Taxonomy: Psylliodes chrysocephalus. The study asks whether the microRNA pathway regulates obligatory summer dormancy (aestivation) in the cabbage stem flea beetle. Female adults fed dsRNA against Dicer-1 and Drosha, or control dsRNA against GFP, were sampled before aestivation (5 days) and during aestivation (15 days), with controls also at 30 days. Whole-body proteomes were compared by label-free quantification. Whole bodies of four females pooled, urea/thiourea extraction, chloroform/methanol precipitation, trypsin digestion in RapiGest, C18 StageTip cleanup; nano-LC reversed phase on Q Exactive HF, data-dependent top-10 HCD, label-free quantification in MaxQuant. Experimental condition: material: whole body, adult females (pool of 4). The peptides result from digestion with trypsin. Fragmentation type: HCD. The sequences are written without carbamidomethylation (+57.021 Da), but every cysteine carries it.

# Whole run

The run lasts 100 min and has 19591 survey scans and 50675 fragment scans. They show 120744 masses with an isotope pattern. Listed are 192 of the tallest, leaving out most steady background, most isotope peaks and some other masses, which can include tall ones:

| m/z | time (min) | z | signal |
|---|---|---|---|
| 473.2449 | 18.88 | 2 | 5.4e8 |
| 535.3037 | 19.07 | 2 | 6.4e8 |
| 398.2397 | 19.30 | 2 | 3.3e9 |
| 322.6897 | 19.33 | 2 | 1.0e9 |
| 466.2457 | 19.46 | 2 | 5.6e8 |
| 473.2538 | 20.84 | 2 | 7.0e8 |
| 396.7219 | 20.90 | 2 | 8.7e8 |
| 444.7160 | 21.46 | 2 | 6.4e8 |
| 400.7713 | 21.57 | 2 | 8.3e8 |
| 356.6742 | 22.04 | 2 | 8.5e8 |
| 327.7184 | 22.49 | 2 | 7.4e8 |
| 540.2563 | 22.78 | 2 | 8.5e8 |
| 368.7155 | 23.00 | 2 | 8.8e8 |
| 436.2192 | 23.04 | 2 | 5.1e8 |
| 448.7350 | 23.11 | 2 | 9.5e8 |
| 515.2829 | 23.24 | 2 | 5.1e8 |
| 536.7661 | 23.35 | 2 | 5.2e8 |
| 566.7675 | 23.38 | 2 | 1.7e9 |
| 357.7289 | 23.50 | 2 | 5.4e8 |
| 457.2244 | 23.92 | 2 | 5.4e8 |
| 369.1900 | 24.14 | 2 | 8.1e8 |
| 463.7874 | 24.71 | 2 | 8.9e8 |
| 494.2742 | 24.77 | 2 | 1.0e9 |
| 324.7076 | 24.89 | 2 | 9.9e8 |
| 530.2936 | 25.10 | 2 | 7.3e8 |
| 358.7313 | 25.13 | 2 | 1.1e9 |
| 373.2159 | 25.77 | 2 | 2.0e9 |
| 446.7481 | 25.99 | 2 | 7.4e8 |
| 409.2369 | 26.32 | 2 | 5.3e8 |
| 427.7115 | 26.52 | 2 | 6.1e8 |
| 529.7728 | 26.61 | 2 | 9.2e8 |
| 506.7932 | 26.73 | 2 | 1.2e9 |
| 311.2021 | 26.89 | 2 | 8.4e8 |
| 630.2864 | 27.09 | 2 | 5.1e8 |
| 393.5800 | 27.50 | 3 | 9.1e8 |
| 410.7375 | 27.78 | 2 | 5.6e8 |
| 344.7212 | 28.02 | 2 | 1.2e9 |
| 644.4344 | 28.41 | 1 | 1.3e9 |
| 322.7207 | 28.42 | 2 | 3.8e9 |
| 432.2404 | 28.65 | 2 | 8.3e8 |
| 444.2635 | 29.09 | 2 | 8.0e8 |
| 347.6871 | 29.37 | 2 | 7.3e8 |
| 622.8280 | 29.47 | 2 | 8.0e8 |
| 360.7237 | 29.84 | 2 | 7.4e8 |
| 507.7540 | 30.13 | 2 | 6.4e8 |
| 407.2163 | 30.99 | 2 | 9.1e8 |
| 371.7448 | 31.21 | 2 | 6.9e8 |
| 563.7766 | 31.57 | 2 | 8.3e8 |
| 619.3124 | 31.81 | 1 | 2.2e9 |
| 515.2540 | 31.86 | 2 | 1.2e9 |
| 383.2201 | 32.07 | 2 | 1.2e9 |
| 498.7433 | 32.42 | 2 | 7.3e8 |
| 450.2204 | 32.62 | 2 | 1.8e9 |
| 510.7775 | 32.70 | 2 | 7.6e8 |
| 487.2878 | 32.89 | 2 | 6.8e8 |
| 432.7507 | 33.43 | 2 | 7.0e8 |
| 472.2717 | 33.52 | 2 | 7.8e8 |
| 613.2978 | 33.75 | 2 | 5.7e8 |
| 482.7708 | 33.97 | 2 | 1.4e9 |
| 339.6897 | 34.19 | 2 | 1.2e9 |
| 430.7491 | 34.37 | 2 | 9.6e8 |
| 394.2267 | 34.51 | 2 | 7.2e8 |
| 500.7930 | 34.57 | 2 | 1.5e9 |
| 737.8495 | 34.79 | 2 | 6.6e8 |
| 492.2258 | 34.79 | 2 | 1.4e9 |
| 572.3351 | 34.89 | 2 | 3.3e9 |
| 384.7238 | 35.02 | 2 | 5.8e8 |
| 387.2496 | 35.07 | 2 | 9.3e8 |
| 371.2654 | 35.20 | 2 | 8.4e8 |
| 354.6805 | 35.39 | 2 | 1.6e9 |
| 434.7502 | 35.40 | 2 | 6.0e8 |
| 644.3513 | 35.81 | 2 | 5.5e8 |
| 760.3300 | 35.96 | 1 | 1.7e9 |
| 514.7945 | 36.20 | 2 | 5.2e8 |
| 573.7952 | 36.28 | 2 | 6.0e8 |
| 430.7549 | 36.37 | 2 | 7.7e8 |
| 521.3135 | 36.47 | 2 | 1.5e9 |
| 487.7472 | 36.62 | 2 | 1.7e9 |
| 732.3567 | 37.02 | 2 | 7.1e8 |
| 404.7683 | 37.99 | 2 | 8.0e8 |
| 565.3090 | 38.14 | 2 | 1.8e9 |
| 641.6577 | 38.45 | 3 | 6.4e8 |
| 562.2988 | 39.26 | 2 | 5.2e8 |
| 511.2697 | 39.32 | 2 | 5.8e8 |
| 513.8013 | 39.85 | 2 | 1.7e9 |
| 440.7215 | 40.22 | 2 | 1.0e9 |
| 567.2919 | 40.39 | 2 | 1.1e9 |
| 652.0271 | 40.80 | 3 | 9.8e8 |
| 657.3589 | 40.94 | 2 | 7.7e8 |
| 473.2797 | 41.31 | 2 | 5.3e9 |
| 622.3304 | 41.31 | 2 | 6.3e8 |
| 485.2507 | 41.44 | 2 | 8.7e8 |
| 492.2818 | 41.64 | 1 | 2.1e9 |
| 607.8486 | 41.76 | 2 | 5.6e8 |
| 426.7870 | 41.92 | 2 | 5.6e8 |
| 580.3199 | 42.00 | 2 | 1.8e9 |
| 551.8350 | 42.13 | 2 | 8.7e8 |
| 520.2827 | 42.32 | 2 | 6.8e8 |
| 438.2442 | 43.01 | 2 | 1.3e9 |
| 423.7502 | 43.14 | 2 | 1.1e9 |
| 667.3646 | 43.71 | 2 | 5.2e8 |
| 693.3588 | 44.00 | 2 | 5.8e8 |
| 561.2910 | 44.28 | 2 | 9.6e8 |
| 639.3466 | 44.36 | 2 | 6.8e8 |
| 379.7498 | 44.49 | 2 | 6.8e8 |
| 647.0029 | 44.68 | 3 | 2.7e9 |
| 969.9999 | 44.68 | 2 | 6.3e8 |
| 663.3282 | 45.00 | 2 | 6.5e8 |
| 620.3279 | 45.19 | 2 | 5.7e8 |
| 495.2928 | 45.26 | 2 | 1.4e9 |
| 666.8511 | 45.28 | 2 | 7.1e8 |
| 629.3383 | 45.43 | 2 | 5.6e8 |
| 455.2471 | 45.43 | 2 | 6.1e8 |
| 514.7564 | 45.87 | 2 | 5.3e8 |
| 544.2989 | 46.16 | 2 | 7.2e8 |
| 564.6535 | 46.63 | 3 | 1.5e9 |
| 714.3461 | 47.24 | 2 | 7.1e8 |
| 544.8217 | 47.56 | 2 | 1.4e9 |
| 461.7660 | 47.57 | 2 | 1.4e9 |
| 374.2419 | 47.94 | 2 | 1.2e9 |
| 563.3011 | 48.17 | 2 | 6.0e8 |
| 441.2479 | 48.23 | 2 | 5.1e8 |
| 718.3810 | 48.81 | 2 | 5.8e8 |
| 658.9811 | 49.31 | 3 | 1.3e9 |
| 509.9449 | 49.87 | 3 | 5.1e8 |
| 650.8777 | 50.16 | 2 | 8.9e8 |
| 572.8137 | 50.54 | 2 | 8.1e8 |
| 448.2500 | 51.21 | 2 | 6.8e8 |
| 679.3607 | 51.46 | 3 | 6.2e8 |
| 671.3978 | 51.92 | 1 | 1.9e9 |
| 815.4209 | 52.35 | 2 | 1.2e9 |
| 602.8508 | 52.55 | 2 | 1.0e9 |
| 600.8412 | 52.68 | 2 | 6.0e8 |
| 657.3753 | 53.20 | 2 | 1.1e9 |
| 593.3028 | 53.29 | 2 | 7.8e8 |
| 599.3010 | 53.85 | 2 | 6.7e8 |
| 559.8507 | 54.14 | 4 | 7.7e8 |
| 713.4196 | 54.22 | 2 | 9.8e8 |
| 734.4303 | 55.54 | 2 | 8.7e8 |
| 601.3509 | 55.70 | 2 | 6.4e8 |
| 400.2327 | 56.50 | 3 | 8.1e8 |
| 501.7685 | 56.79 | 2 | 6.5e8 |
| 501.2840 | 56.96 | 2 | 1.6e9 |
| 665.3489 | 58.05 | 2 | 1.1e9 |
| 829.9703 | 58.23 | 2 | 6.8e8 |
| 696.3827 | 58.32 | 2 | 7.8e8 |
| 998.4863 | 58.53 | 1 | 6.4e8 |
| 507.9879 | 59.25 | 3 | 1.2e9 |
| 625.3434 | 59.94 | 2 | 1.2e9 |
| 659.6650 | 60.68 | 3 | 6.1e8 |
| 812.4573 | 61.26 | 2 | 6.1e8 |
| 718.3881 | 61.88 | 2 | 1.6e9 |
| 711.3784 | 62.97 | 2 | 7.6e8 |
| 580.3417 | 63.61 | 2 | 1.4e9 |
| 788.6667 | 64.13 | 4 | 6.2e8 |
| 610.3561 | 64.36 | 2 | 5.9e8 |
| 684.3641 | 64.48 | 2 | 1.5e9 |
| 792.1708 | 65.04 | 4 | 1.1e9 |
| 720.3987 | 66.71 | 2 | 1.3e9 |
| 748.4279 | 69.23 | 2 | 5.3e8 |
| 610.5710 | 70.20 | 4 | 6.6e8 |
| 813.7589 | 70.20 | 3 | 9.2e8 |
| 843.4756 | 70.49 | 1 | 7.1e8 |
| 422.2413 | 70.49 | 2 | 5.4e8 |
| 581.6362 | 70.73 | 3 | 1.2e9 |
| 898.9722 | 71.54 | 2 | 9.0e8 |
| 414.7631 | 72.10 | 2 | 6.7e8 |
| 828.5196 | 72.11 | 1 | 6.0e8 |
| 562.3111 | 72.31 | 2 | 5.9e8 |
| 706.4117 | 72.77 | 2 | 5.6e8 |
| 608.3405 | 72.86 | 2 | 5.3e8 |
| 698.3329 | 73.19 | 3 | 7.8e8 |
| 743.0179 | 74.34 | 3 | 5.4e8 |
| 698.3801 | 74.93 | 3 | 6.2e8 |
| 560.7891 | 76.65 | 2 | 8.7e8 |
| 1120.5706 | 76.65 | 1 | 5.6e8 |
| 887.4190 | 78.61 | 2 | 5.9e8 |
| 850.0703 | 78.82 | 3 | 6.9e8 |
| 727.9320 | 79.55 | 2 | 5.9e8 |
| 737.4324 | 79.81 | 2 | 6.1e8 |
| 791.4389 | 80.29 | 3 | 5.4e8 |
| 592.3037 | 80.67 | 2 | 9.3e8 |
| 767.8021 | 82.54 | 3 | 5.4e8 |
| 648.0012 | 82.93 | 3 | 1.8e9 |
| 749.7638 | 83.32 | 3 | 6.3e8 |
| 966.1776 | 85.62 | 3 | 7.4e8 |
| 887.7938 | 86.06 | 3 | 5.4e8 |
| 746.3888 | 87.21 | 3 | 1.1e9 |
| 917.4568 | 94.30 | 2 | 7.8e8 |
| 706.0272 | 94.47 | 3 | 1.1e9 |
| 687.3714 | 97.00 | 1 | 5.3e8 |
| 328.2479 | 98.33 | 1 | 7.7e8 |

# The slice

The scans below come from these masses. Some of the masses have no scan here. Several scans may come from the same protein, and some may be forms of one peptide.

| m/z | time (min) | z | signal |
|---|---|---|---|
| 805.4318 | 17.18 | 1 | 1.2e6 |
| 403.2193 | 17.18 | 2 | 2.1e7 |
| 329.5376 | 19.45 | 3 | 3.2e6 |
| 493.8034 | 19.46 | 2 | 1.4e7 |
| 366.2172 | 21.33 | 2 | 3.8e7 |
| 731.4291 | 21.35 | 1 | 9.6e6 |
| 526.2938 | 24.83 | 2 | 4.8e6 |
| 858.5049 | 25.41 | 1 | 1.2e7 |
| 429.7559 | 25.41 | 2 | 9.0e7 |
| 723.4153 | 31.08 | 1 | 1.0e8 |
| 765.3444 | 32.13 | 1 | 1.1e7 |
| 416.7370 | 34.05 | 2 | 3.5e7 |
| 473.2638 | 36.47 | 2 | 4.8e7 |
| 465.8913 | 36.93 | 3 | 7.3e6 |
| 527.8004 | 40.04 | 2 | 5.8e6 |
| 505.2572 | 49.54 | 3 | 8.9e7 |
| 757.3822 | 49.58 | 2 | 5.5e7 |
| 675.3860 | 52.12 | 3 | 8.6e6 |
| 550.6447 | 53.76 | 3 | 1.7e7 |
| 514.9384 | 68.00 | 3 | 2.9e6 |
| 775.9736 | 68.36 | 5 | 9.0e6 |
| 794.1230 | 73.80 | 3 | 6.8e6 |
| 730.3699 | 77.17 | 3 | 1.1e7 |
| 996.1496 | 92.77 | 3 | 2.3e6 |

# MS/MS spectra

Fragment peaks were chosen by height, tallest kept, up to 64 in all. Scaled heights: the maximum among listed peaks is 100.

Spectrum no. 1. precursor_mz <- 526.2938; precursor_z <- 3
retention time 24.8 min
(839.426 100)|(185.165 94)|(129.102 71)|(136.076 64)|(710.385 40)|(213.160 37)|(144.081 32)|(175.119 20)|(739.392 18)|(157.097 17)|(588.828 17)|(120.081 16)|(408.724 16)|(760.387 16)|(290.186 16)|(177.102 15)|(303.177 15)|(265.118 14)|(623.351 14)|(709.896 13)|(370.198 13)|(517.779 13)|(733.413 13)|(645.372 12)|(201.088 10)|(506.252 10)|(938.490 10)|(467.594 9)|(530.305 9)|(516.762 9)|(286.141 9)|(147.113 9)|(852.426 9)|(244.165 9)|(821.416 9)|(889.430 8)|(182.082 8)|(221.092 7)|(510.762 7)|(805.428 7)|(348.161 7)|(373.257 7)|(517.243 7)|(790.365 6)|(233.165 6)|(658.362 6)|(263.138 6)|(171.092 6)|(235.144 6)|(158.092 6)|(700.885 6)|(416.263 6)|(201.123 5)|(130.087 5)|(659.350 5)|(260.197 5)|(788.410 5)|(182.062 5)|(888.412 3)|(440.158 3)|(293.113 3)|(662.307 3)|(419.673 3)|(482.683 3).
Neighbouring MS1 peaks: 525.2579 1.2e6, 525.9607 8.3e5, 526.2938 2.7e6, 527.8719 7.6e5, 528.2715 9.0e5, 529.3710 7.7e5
First choice: GVELKDKFQNIGAR isolated at M+2
ID confidence: 0.99
Close rivals: none
Labelled peaks: 120.081 imm. F, 129.102 a2, 157.097 b2, 158.092 y1-NH3, 175.119 y1, 286.141 b3, 303.177 y3, 416.263 y4, 530.305 y5, 588.828 y10 2+, 645.372 y11 2+, 658.362 y6, 700.885 b13 2+, 709.896 y12 2+, 788.410 y7-NH3, 805.428 y7

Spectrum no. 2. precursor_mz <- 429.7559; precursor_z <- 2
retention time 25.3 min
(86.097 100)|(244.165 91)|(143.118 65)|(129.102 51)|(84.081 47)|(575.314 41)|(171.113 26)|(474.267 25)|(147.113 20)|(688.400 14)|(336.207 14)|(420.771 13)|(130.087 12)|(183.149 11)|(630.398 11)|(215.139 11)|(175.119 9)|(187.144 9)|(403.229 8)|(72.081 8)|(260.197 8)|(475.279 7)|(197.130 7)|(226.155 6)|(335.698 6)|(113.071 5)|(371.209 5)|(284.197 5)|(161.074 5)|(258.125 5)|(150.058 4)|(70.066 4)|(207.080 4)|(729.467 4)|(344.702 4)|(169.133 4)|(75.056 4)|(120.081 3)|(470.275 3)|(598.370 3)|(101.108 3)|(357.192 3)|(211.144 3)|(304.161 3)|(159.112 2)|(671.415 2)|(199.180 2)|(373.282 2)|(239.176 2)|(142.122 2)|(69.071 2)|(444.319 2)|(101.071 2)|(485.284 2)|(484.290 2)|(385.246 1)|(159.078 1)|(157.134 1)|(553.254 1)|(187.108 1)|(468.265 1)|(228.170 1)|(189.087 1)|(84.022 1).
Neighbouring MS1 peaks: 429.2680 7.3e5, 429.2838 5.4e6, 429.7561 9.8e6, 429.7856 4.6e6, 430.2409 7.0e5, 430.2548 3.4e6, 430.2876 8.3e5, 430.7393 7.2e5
First choice: GIITAVER
ID confidence: 0.99
Close rivals: none
Labelled peaks: 72.081 imm. V, 86.097 imm. L/I, 143.118 a2, 171.113 b2, 175.119 y1, 187.144 internal IT-CO, 197.130 internal IT-H2O, 215.139 internal IT, 284.197 b3, 304.161 y2, 335.698 y6-H2O 2+, 344.702 y6 2+, 385.246 b4, 403.229 y3, 474.267 y4, 575.314 y5, 688.400 y6
Probably co-isolated: KVWAIIK (2+, m/z 429.28): 147.113 y1, 228.170 b2, 260.197 y2, 373.282 y3, 444.319 y4, 485.284 b4, 598.370 b5, 630.398 y5, 729.467 y6

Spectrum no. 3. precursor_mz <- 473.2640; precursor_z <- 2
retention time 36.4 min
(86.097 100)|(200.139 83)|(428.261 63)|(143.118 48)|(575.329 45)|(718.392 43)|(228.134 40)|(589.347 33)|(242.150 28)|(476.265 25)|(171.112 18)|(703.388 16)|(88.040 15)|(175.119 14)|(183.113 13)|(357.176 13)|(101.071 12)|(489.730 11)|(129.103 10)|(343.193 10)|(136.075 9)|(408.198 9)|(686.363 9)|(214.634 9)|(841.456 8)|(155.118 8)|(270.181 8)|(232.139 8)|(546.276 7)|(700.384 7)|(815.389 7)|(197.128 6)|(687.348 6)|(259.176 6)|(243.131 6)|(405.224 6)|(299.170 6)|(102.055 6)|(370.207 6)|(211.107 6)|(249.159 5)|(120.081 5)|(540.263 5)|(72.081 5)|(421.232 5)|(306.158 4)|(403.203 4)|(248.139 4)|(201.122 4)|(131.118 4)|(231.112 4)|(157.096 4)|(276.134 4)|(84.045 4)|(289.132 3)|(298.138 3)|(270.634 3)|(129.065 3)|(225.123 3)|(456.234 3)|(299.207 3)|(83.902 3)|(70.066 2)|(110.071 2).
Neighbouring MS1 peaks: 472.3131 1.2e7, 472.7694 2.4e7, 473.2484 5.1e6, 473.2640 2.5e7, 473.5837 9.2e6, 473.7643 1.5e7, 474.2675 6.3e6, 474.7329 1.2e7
First choice: NLEIAVMR
ID confidence: 0.99
Close rivals: none
Labelled peaks: 72.081 imm. V, 84.045 imm. E-H2O, 86.097 imm. L/I, 102.055 imm. E, 143.118 internal AV-CO, 171.112 internal AV, 175.119 y1, 200.139 a2, 211.107 b2-NH3, 225.123 internal LE-H2O, 228.134 b2, 243.131 internal LE, 289.132 y2-NH3, 306.158 y2, 357.176 b3, 405.224 y3, 476.265 y4, 589.347 y5, 700.384 y6-H2O, 718.392 y6

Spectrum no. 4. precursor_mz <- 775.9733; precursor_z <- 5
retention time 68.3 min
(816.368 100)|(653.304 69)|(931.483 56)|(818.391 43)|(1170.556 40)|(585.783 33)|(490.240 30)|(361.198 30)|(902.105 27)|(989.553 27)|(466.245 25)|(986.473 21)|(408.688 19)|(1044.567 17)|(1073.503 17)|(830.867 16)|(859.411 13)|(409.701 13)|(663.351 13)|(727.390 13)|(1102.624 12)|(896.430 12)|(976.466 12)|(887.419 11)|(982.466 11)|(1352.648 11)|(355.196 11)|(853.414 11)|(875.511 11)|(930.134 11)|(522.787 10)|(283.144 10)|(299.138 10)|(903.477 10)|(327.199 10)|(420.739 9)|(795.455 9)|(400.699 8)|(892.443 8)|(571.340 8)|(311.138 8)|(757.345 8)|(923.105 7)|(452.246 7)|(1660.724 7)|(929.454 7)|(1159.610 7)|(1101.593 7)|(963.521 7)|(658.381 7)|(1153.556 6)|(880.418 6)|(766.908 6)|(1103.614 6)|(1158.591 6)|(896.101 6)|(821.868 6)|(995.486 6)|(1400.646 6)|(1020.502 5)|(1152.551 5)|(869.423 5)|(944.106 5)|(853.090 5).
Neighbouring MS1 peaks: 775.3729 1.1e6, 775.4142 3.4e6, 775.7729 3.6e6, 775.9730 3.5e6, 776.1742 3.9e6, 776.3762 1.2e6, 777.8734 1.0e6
First choice: RPFGISCLIGGFDDDGKPHLYQTEPSGIYYEWR isolated at M+2
ID confidence: 0.90
Close rivals: none
Labelled peaks: 355.196 internal PSGI, 361.198 y2, 400.699 b7-H2O 2+, 408.688 y5 2+, 409.701 b7 2+, 466.245 b8 2+, 490.240 y3, 522.787 b9 2+, 571.340 b5, 585.783 y9 2+, 653.304 y4, 816.368 y5, 818.391 b7, 902.105 b24 3+, 929.454 y6, 931.483 b8, 944.106 y24 3+, 982.466 b27 3+, 986.473 y7, 1044.567 b9, 1073.503 y8, 1101.593 b10, 1152.551 y9-H2O, 1153.556 y9-H2O M+1, 1170.556 y9, 1352.648 b24 2+, 1400.646 y11

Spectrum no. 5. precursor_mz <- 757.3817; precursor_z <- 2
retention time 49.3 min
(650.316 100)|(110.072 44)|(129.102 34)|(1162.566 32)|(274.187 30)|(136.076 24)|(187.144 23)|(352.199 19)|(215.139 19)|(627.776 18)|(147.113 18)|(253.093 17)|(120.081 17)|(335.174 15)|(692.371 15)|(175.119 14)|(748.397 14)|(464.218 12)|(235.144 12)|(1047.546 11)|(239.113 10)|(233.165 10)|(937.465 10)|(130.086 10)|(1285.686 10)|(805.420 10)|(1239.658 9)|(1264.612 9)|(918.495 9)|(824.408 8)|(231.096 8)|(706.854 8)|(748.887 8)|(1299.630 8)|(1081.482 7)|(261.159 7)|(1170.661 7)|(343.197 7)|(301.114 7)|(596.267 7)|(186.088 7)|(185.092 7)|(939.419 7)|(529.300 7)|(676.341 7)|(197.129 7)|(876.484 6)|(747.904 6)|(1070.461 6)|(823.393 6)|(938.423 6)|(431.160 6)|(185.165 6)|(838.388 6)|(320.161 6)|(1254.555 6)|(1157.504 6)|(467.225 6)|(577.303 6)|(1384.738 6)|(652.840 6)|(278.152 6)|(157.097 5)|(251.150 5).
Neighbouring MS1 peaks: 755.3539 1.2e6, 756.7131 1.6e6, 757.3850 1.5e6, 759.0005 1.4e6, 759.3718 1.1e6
First choice: TLHDELEVIEGMK
ID confidence: 0.99
Close rivals: none
Labelled peaks: 110.072 imm. H, 129.102 y1-H2O, 130.086 y1-NH3, 147.113 y1, 187.144 a2, 197.129 b2-H2O, 215.139 b2, 251.150 internal LH, 253.093 internal HD, 278.152 y2, 335.174 y3, 352.199 b3, 464.218 y4, 467.225 b4, 577.303 y5, 596.267 b5, 650.316 y11 2+, 706.854 y12 2+, 805.420 y7, 838.388 b7, 918.495 y8, 937.465 b8, 1047.546 y9, 1162.566 y10, 1299.630 y11

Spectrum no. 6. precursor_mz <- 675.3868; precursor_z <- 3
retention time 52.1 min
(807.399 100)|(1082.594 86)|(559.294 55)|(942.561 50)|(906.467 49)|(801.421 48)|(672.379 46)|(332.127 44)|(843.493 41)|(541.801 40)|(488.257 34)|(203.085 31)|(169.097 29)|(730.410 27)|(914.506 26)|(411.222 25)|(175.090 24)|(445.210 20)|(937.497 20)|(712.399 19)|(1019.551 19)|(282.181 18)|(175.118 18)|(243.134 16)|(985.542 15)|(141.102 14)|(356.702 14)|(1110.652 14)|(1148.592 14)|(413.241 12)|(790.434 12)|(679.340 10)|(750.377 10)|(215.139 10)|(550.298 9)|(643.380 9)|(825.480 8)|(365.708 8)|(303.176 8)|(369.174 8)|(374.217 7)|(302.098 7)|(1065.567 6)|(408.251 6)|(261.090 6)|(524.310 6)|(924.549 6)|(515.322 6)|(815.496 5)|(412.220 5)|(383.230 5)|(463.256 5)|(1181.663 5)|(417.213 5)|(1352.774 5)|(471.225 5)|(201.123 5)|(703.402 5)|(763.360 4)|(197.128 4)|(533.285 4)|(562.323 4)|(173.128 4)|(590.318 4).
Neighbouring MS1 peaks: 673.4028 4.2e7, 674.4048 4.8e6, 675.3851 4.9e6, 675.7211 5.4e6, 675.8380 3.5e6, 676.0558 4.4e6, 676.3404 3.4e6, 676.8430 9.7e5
First choice: KISSVQSIVPALELANAQR
ID confidence: 0.99
Close rivals: none
Labelled peaks: 141.102 internal PA-CO, 169.097 internal PA, 173.128 internal IS-CO, 175.118 y1, 197.128 internal VP, 201.123 internal IS, 215.139 internal LE-CO, 243.134 internal LE, 282.181 internal PAL, 303.176 y2, 356.702 b7-H2O 2+, 365.708 b7 2+, 374.217 y3, 411.222 internal PALE, 413.241 b8-H2O 2+, 488.257 y4, 515.322 b5, 524.310 internal PALEL, 533.285 y10-NH3 2+, 541.801 y10 2+, 559.294 y5, 643.380 b6, 672.379 y6, 712.399 b7-H2O, 730.410 b7, 801.421 y7, 815.496 a8, 825.480 b8-H2O, 843.493 b8, 914.506 y8, 924.549 b9-H2O, 942.561 b9, 985.542 y9, 1065.567 y10-NH3, 1082.594 y10, 1110.652 b11, 1181.663 y11, 1352.774 b13
Probably co-isolated: EDGIFSIEVNTK (2+, m/z 676.34): 302.098 b3, 590.318 y5, 703.402 y6, 790.434 y7, 937.497 y8

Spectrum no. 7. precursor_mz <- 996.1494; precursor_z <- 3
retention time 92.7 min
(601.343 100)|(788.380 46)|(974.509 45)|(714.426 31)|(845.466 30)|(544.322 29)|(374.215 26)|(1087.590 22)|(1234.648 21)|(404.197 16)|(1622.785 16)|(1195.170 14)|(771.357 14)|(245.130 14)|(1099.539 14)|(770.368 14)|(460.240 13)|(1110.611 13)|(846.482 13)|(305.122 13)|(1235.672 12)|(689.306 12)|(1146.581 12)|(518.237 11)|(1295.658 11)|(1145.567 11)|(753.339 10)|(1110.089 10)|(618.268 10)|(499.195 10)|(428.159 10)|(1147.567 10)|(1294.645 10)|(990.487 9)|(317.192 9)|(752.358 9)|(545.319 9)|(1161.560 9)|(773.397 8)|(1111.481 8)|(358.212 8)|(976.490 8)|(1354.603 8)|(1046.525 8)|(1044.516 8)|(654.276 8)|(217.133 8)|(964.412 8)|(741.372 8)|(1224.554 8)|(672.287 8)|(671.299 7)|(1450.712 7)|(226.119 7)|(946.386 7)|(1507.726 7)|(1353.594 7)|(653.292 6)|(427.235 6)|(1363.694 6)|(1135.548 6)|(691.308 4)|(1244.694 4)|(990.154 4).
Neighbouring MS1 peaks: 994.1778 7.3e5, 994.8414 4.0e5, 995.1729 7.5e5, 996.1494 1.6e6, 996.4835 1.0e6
First choice: AVSTESNVPFLSMN[+0.9840]GSEFIEMIGGLGAAR isolated at M+1
ID confidence: 0.90
Close rivals: none
Labelled peaks: 217.133 internal PF-CO, 245.130 internal PF, 317.192 y3, 358.212 internal PFL, 374.215 y4, 544.322 y6, 601.343 y7, 671.299 b7-H2O, 672.287 b7-NH3, 689.306 b7, 691.308 internal PFLSMN[+0.9840], 714.426 y8, 770.368 b8-H2O, 771.357 b8-NH3, 788.380 b8, 845.466 y9, 974.509 y10, 990.154 p-NH3 3+, 990.487 p-NH3 3+ M+1, 1087.590 y11, 1099.539 y21 2+, 1145.567 b11, 1234.648 y12, 1363.694 y13, 1450.712 y14, 1622.785 y16

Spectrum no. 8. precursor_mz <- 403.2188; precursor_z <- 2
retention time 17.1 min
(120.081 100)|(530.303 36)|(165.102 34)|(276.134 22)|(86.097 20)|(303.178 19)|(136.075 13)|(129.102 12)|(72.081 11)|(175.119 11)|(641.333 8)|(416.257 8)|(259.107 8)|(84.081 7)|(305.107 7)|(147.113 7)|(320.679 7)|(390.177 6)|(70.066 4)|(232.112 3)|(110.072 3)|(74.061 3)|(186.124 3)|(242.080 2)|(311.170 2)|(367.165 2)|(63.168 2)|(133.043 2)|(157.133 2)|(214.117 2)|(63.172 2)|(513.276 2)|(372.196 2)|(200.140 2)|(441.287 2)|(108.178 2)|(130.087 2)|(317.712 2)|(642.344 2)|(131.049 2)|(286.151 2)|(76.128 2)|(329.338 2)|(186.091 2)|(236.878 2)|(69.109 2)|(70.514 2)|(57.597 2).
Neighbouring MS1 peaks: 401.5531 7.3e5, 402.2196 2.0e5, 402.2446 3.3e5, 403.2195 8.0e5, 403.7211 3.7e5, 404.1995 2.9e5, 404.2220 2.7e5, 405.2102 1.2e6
First choice: FQNIGAR
ID confidence: 0.95
Close rivals: none
Labelled peaks: 86.097 imm. L/I, 120.081 imm. F, 175.119 y1, 259.107 b2-NH3, 276.134 b2, 286.151 y3-NH3, 303.178 y3, 390.177 b3, 416.257 y4, 513.276 y5-NH3, 530.303 y5, 641.333 y6-NH3

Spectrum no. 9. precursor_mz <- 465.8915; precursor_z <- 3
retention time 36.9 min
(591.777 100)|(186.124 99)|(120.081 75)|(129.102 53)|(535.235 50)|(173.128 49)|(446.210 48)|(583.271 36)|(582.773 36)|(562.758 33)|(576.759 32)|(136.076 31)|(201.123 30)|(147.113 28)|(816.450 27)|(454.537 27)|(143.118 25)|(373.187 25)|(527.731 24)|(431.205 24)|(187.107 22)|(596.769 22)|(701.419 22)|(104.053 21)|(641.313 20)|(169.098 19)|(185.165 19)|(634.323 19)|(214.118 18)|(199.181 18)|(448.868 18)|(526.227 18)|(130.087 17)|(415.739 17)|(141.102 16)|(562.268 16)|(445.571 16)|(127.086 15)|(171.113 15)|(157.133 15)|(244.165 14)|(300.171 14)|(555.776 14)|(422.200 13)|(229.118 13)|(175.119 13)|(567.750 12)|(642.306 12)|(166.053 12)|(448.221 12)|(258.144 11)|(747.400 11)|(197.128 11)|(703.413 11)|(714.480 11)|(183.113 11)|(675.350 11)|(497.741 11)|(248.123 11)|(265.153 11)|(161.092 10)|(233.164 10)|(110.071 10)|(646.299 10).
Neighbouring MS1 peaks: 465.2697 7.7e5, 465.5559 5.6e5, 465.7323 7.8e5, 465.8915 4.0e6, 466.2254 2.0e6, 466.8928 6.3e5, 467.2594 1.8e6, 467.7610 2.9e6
First choice: no confident match

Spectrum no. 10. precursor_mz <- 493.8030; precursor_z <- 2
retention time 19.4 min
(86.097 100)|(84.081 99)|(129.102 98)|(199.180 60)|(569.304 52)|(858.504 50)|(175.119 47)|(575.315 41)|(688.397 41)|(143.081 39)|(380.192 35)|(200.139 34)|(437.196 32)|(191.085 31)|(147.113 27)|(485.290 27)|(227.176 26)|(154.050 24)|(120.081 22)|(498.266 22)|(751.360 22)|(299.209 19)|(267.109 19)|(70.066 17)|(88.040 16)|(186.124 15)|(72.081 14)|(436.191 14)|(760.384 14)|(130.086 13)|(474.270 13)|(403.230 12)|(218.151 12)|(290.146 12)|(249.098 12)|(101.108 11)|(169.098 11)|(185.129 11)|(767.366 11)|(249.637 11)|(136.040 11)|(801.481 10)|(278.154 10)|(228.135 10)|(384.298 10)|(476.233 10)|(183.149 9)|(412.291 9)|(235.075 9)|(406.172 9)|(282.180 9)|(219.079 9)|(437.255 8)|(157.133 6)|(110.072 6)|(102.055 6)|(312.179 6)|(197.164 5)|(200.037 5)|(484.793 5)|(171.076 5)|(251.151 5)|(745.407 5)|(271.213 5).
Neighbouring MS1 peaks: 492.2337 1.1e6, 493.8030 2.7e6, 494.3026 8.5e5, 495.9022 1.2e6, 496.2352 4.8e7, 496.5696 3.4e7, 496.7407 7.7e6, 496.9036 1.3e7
Relative to scan 2, this peptide measures about 128.09 Da heavier. Recurring here: that scan's y1, y3, y4, y5 and y6. Shifted by that mass: that scan's b2 to 299.209 (b3 here), b3 to 412.291 (b4 here).
First choice: KGIITAVER
ID confidence: 0.99
Close rivals: none
Labelled peaks: 72.081 imm. V, 84.081 imm. K-NH3, 86.097 imm. L/I, 101.108 a1, 102.055 imm. E, 169.098 b2-NH3, 175.119 y1, 186.124 b2, 271.213 a3, 282.180 b3-NH3, 299.209 b3, 384.298 a4, 403.230 y3, 412.291 b4, 474.270 y4, 484.793 p-H2O 2+, 485.290 p-NH3 2+, 575.315 y5, 688.397 y6, 801.481 y7, 858.504 y8

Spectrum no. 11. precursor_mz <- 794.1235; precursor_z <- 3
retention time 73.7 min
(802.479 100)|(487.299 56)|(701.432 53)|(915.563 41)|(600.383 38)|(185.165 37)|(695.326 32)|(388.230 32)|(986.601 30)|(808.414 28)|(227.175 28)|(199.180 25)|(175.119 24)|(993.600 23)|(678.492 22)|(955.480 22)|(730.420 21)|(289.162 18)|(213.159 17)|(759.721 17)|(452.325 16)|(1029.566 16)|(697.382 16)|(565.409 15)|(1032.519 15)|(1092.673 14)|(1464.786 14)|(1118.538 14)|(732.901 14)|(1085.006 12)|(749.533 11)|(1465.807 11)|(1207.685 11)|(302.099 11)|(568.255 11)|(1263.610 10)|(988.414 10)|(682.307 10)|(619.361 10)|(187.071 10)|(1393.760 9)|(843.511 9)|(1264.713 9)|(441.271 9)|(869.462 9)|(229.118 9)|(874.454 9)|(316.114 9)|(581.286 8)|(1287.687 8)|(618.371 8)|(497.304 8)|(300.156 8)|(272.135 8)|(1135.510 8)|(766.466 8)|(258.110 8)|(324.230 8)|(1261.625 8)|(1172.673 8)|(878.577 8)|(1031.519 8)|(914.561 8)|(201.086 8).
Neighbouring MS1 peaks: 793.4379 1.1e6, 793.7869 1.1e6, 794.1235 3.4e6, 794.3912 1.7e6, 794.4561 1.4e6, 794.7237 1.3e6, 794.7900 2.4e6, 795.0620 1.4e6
First choice: KPLIIIAEDVDGEALTTLVVNR isolated at M+1
ID confidence: 0.99
Close rivals: none
Labelled peaks: 175.119 y1, 185.165 internal LV-CO, 187.071 internal GE, 199.180 internal LI-CO, 201.086 internal AE, 213.159 internal LV, 227.175 internal LI, 258.110 internal GEA, 272.135 y2-NH3, 289.162 y2, 302.099 internal DGE, 316.114 internal AED, 324.230 internal PLI, 388.230 y3, 452.325 b4, 487.299 y4, 497.304 b9 2+, 565.409 b5, 600.383 y5, 678.492 b6, 697.382 b13 2+, 701.432 y6, 732.901 b14 2+, 749.533 b7, 802.479 y7, 878.577 b8, 915.563 y8, 986.601 y9, 993.600 b9, 1092.673 b10, 1172.673 y11, 1207.685 b11, 1264.713 b12, 1287.687 y12, 1393.760 b13, 1464.786 b14

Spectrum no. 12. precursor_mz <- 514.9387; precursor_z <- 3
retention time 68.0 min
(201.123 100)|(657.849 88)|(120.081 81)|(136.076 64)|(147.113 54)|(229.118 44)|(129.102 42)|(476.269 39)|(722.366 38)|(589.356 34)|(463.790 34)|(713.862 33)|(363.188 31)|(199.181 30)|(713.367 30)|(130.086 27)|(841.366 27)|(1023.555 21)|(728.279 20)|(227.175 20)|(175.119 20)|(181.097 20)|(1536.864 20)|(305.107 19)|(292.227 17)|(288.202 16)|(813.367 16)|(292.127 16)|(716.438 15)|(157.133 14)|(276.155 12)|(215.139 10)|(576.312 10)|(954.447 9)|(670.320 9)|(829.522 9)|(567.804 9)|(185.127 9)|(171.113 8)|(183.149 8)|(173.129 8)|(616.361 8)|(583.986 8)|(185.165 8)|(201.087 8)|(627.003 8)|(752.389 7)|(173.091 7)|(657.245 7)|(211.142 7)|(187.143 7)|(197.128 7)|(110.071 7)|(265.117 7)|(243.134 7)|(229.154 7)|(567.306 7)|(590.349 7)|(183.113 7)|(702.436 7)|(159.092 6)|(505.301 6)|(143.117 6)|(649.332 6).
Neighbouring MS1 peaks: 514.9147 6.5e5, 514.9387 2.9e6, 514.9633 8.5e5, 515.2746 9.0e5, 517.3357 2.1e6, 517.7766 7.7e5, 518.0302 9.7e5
First choice: VEYQDALLLLSEK + a sodium ion in place of a proton (+21.982 Da) (site open)
ID confidence: 0.90
Close rivals: none
Labelled peaks: 129.102 y1-H2O, 130.086 y1-NH3, 136.076 imm. Y, 147.113 y1, 157.133 internal AL-CO, 173.091 y3-H2O 2+, 185.127 internal AL, 199.181 internal LL-CO, 201.123 a2, 227.175 internal LL, 229.118 b2, 276.155 y2, 292.127 internal YQ, 363.188 y3, 476.269 y4, 567.306 y10-H2O 2+, 567.804 y10-NH3 2+, 576.312 y10 2+, 589.356 y5, 649.332 y11-NH3 2+, 657.245 b5, 657.849 y11 2+, 702.436 y6, 713.367 y12-H2O 2+, 713.862 y12-NH3 2+, 722.366 y12 2+, 728.279 b6, 813.367 a7, 841.366 b7, 954.447 b8, 1023.555 y9

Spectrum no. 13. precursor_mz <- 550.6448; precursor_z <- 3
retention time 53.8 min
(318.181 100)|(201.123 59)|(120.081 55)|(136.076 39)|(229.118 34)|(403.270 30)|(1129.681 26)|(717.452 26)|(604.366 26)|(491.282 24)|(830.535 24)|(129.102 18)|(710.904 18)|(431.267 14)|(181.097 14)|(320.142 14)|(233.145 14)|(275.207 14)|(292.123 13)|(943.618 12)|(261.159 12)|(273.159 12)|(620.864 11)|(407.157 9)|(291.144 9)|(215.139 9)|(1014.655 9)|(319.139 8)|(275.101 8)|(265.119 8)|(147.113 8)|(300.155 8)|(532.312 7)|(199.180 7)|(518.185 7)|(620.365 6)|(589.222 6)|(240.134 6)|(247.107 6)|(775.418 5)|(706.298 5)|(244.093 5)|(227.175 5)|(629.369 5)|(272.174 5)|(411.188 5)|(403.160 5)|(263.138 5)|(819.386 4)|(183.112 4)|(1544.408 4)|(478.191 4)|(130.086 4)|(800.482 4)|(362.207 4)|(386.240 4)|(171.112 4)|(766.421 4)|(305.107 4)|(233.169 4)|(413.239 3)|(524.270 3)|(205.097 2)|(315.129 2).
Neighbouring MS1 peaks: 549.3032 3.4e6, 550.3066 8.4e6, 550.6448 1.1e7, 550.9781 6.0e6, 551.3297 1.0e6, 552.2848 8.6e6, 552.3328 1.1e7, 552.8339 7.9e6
First choice: VEYQDALLLLSEKK isolated at M+1
ID confidence: 0.99
Close rivals: none
Labelled peaks: 129.102 y1-H2O, 130.086 y1-NH3, 136.076 imm. Y, 147.113 y1, 199.180 internal LL-CO, 201.123 a2, 227.175 internal LL, 229.118 b2, 244.093 internal QD, 275.207 y2, 300.155 internal DAL, 315.129 internal QDA, 386.240 y3-H2O, 407.157 internal YQD, 413.239 internal DALL, 478.191 internal YQDA, 491.282 y4, 604.366 y5, 620.365 y11-H2O 2+, 620.864 y11-NH3 2+, 629.369 y11 2+, 706.298 b6, 710.904 y12 2+, 717.452 y6, 766.421 y13-H2O 2+, 775.418 y13 2+, 819.386 b7, 830.535 y7, 943.618 y8, 1014.655 y9, 1129.681 y10

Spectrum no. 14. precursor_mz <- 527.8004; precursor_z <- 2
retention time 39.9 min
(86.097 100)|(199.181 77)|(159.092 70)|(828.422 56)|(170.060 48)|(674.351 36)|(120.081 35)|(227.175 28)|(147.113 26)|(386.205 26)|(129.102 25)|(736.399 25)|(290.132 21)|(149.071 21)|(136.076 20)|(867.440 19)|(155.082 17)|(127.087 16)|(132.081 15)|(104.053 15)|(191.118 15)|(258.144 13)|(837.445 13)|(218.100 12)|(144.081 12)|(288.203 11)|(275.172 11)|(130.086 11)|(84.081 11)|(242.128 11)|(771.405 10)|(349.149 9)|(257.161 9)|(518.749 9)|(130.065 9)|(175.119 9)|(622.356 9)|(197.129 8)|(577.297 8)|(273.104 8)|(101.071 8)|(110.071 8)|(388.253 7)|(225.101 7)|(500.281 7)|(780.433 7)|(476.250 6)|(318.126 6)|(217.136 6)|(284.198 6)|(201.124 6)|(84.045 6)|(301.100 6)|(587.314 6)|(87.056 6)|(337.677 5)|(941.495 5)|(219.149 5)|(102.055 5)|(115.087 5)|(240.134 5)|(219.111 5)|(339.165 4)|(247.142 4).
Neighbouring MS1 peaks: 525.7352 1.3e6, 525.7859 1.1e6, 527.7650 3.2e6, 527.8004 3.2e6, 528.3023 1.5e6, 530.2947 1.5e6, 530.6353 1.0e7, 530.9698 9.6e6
First choice: LLGPPPFGEK
ID confidence: 0.90
Close rivals: none
Labelled peaks: 84.045 imm. E-H2O, 84.081 imm. K-NH3, 86.097 imm. L/I, 102.055 imm. E, 120.081 imm. F, 127.087 internal GP-CO, 129.102 y1-H2O, 130.086 y1-NH3, 147.113 y1, 155.082 internal GP, 199.181 a2, 227.175 b2, 258.144 y2-H2O, 284.198 b3, 337.677 y6 2+, 386.205 y7 2+, 577.297 y5, 674.351 y6, 771.405 y7, 828.422 y8

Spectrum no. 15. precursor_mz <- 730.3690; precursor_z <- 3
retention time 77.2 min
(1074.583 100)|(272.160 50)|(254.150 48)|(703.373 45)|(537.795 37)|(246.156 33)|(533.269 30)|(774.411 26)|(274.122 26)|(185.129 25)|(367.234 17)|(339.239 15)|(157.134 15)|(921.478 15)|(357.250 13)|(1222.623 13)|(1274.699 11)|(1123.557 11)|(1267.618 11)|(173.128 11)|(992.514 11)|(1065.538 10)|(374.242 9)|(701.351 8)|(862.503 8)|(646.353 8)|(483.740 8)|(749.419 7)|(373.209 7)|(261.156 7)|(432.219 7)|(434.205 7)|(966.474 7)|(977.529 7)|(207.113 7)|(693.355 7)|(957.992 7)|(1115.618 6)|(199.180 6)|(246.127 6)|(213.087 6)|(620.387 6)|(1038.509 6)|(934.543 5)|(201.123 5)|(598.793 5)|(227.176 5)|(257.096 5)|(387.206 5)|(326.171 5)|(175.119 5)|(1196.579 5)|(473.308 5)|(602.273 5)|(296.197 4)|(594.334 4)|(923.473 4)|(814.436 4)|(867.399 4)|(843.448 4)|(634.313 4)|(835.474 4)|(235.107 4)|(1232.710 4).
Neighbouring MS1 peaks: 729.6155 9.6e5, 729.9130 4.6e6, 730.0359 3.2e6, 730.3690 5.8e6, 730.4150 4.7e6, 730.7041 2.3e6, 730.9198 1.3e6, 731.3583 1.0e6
First choice: ICILDDHVVMAFAGLTADAR isolated at M+1
ID confidence: 0.99
Close rivals: none
Labelled peaks: 175.119 y1, 246.127 a2, 246.156 y2, 254.150 internal GLT-H2O, 272.160 internal GLT, 274.122 b2, 387.206 b3, 432.219 y4, 434.205 b7 2+, 483.740 b8 2+, 533.269 y5, 598.793 b10 2+, 634.313 b11 2+, 646.353 y6, 703.373 y7, 774.411 y8, 867.399 b7, 921.478 y9, 957.992 y18 2+, 966.474 b8, 992.514 y10, 1065.538 b9, 1123.557 y11, 1196.579 b10, 1222.623 y12, 1267.618 b11

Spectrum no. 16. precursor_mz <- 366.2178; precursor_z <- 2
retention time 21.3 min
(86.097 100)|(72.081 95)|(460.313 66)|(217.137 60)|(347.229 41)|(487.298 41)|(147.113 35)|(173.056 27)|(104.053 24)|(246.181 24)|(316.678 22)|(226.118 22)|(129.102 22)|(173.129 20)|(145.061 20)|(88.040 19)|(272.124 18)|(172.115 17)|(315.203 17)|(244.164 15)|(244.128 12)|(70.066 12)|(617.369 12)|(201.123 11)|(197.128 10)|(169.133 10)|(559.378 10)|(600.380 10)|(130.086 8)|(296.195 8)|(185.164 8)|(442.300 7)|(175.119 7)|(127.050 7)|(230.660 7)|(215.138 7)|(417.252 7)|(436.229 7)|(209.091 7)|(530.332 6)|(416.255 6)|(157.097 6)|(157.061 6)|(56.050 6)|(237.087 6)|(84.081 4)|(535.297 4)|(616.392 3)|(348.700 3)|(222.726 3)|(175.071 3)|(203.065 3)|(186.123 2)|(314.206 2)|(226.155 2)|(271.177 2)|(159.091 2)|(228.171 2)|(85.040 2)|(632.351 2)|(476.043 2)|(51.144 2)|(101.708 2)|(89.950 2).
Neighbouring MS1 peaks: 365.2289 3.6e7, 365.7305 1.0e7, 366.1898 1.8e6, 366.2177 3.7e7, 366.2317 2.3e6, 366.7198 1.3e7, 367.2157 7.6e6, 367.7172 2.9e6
First choice: DGVITVK
ID confidence: 0.99
Close rivals: none
Labelled peaks: 72.081 imm. V, 84.081 imm. K-NH3, 86.097 imm. L/I, 88.040 a1, 129.102 y1-H2O, 130.086 y1-NH3, 145.061 a2, 147.113 y1, 157.097 internal GV, 173.056 b2, 173.129 internal TV-CO, 197.128 internal IT-H2O, 201.123 internal TV, 215.138 internal IT, 228.171 y2-H2O, 230.660 y4 2+, 244.128 a3, 246.181 y2, 272.124 b3, 296.195 internal VIT-H2O, 314.206 internal VIT, 347.229 y3, 442.300 y4-H2O, 460.313 y4, 559.378 y5

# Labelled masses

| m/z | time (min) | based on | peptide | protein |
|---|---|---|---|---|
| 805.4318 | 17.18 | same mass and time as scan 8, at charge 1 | FQNIGAR | Heat shock protein 60 (A0A9P0CME0) |
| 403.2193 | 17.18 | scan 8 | FQNIGAR | Heat shock protein 60 (A0A9P0CME0) |
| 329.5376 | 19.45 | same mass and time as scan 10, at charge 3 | KGIITAVER | Heat shock protein 60 (A0A9P0CME0) |
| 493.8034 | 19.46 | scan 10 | KGIITAVER | Heat shock protein 60 (A0A9P0CME0) |
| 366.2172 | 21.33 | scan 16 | DGVITVK | Heat shock protein 60 (A0A9P0CME0) |
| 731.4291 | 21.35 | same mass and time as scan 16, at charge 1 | DGVITVK | Heat shock protein 60 (A0A9P0CME0) |
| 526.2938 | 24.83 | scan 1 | GVELKDKFQNIGAR isolated at M+2 | Heat shock protein 60 (A0A9P0CME0) |
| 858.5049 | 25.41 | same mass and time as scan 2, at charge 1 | GIITAVER | Heat shock protein 60 (A0A9P0CME0) |
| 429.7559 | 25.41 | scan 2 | GIITAVER | Heat shock protein 60 (A0A9P0CME0) |
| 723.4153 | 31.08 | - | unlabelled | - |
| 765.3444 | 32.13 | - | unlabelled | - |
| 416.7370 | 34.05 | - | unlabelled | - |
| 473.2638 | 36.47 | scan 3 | NLEIAVMR | Proteasome subunit alpha type (A0A9P0CYY3) |
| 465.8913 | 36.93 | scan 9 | unlabelled | - |
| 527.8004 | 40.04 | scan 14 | LLGPPPFGEK | AAA+ ATPase domain-containing protein (A0A9P0GJ20) |
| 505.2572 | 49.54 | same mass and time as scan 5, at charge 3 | TLHDELEVIEGMK | Heat shock protein 60 (A0A9P0CME0) |
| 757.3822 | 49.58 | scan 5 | TLHDELEVIEGMK | Heat shock protein 60 (A0A9P0CME0) |
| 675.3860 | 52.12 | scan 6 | KISSVQSIVPALELANAQR | Heat shock protein 60 (A0A9P0CME0) |
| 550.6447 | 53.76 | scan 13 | VEYQDALLLLSEKK isolated at M+1 | Heat shock protein 60 (A0A9P0CME0) |
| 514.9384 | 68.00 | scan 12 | VEYQDALLLLSEK plus a sodium ion in place of a proton (+21.982 Da), site not determined | Heat shock protein 60 (A0A9P0CME0) |
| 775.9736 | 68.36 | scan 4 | RPFGISCLIGGFDDDGKPHLYQTEPSGIYYEWR isolated at M+2 | Proteasome subunit alpha type (A0A9P0CYY3) |
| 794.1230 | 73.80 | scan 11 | KPLIIIAEDVDGEALTTLVVNR isolated at M+1 | Heat shock protein 60 (A0A9P0CME0) |
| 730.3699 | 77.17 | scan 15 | ICILDDHVVMAFAGLTADAR isolated at M+1 | Proteasome subunit alpha type (A0A9P0CYY3) |
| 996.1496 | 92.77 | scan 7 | AVSTESNVPFLSMN[+0.9840]GSEFIEMIGGLGAAR isolated at M+1 | AAA+ ATPase domain-containing protein (A0A9P0GJ20) |

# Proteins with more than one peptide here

- Scans 1, 2, 5, 6, 8, 10, 11, 12, 13 and 16: 10 peptides of Heat shock protein 60 (PSYICH_LOCUS5793, A0A9P0CME0). These scans cover residues 83-96, 142-150, 196-202, 206-218 and 237-290 of its 573 residues.
- Scans 3, 4 and 15: 3 peptides of Proteasome subunit alpha type (PSYICH_LOCUS9129, A0A9P0CYY3). These scans cover residues 64-83, 127-159 and 207-214 of its 249 residues.
- Scans 7 and 14: 2 peptides of AAA+ ATPase domain-containing protein (PSYICH_LOCUS11890, A0A9P0GJ20). These scans cover residues 335-363 and 719-728 of its 761 residues.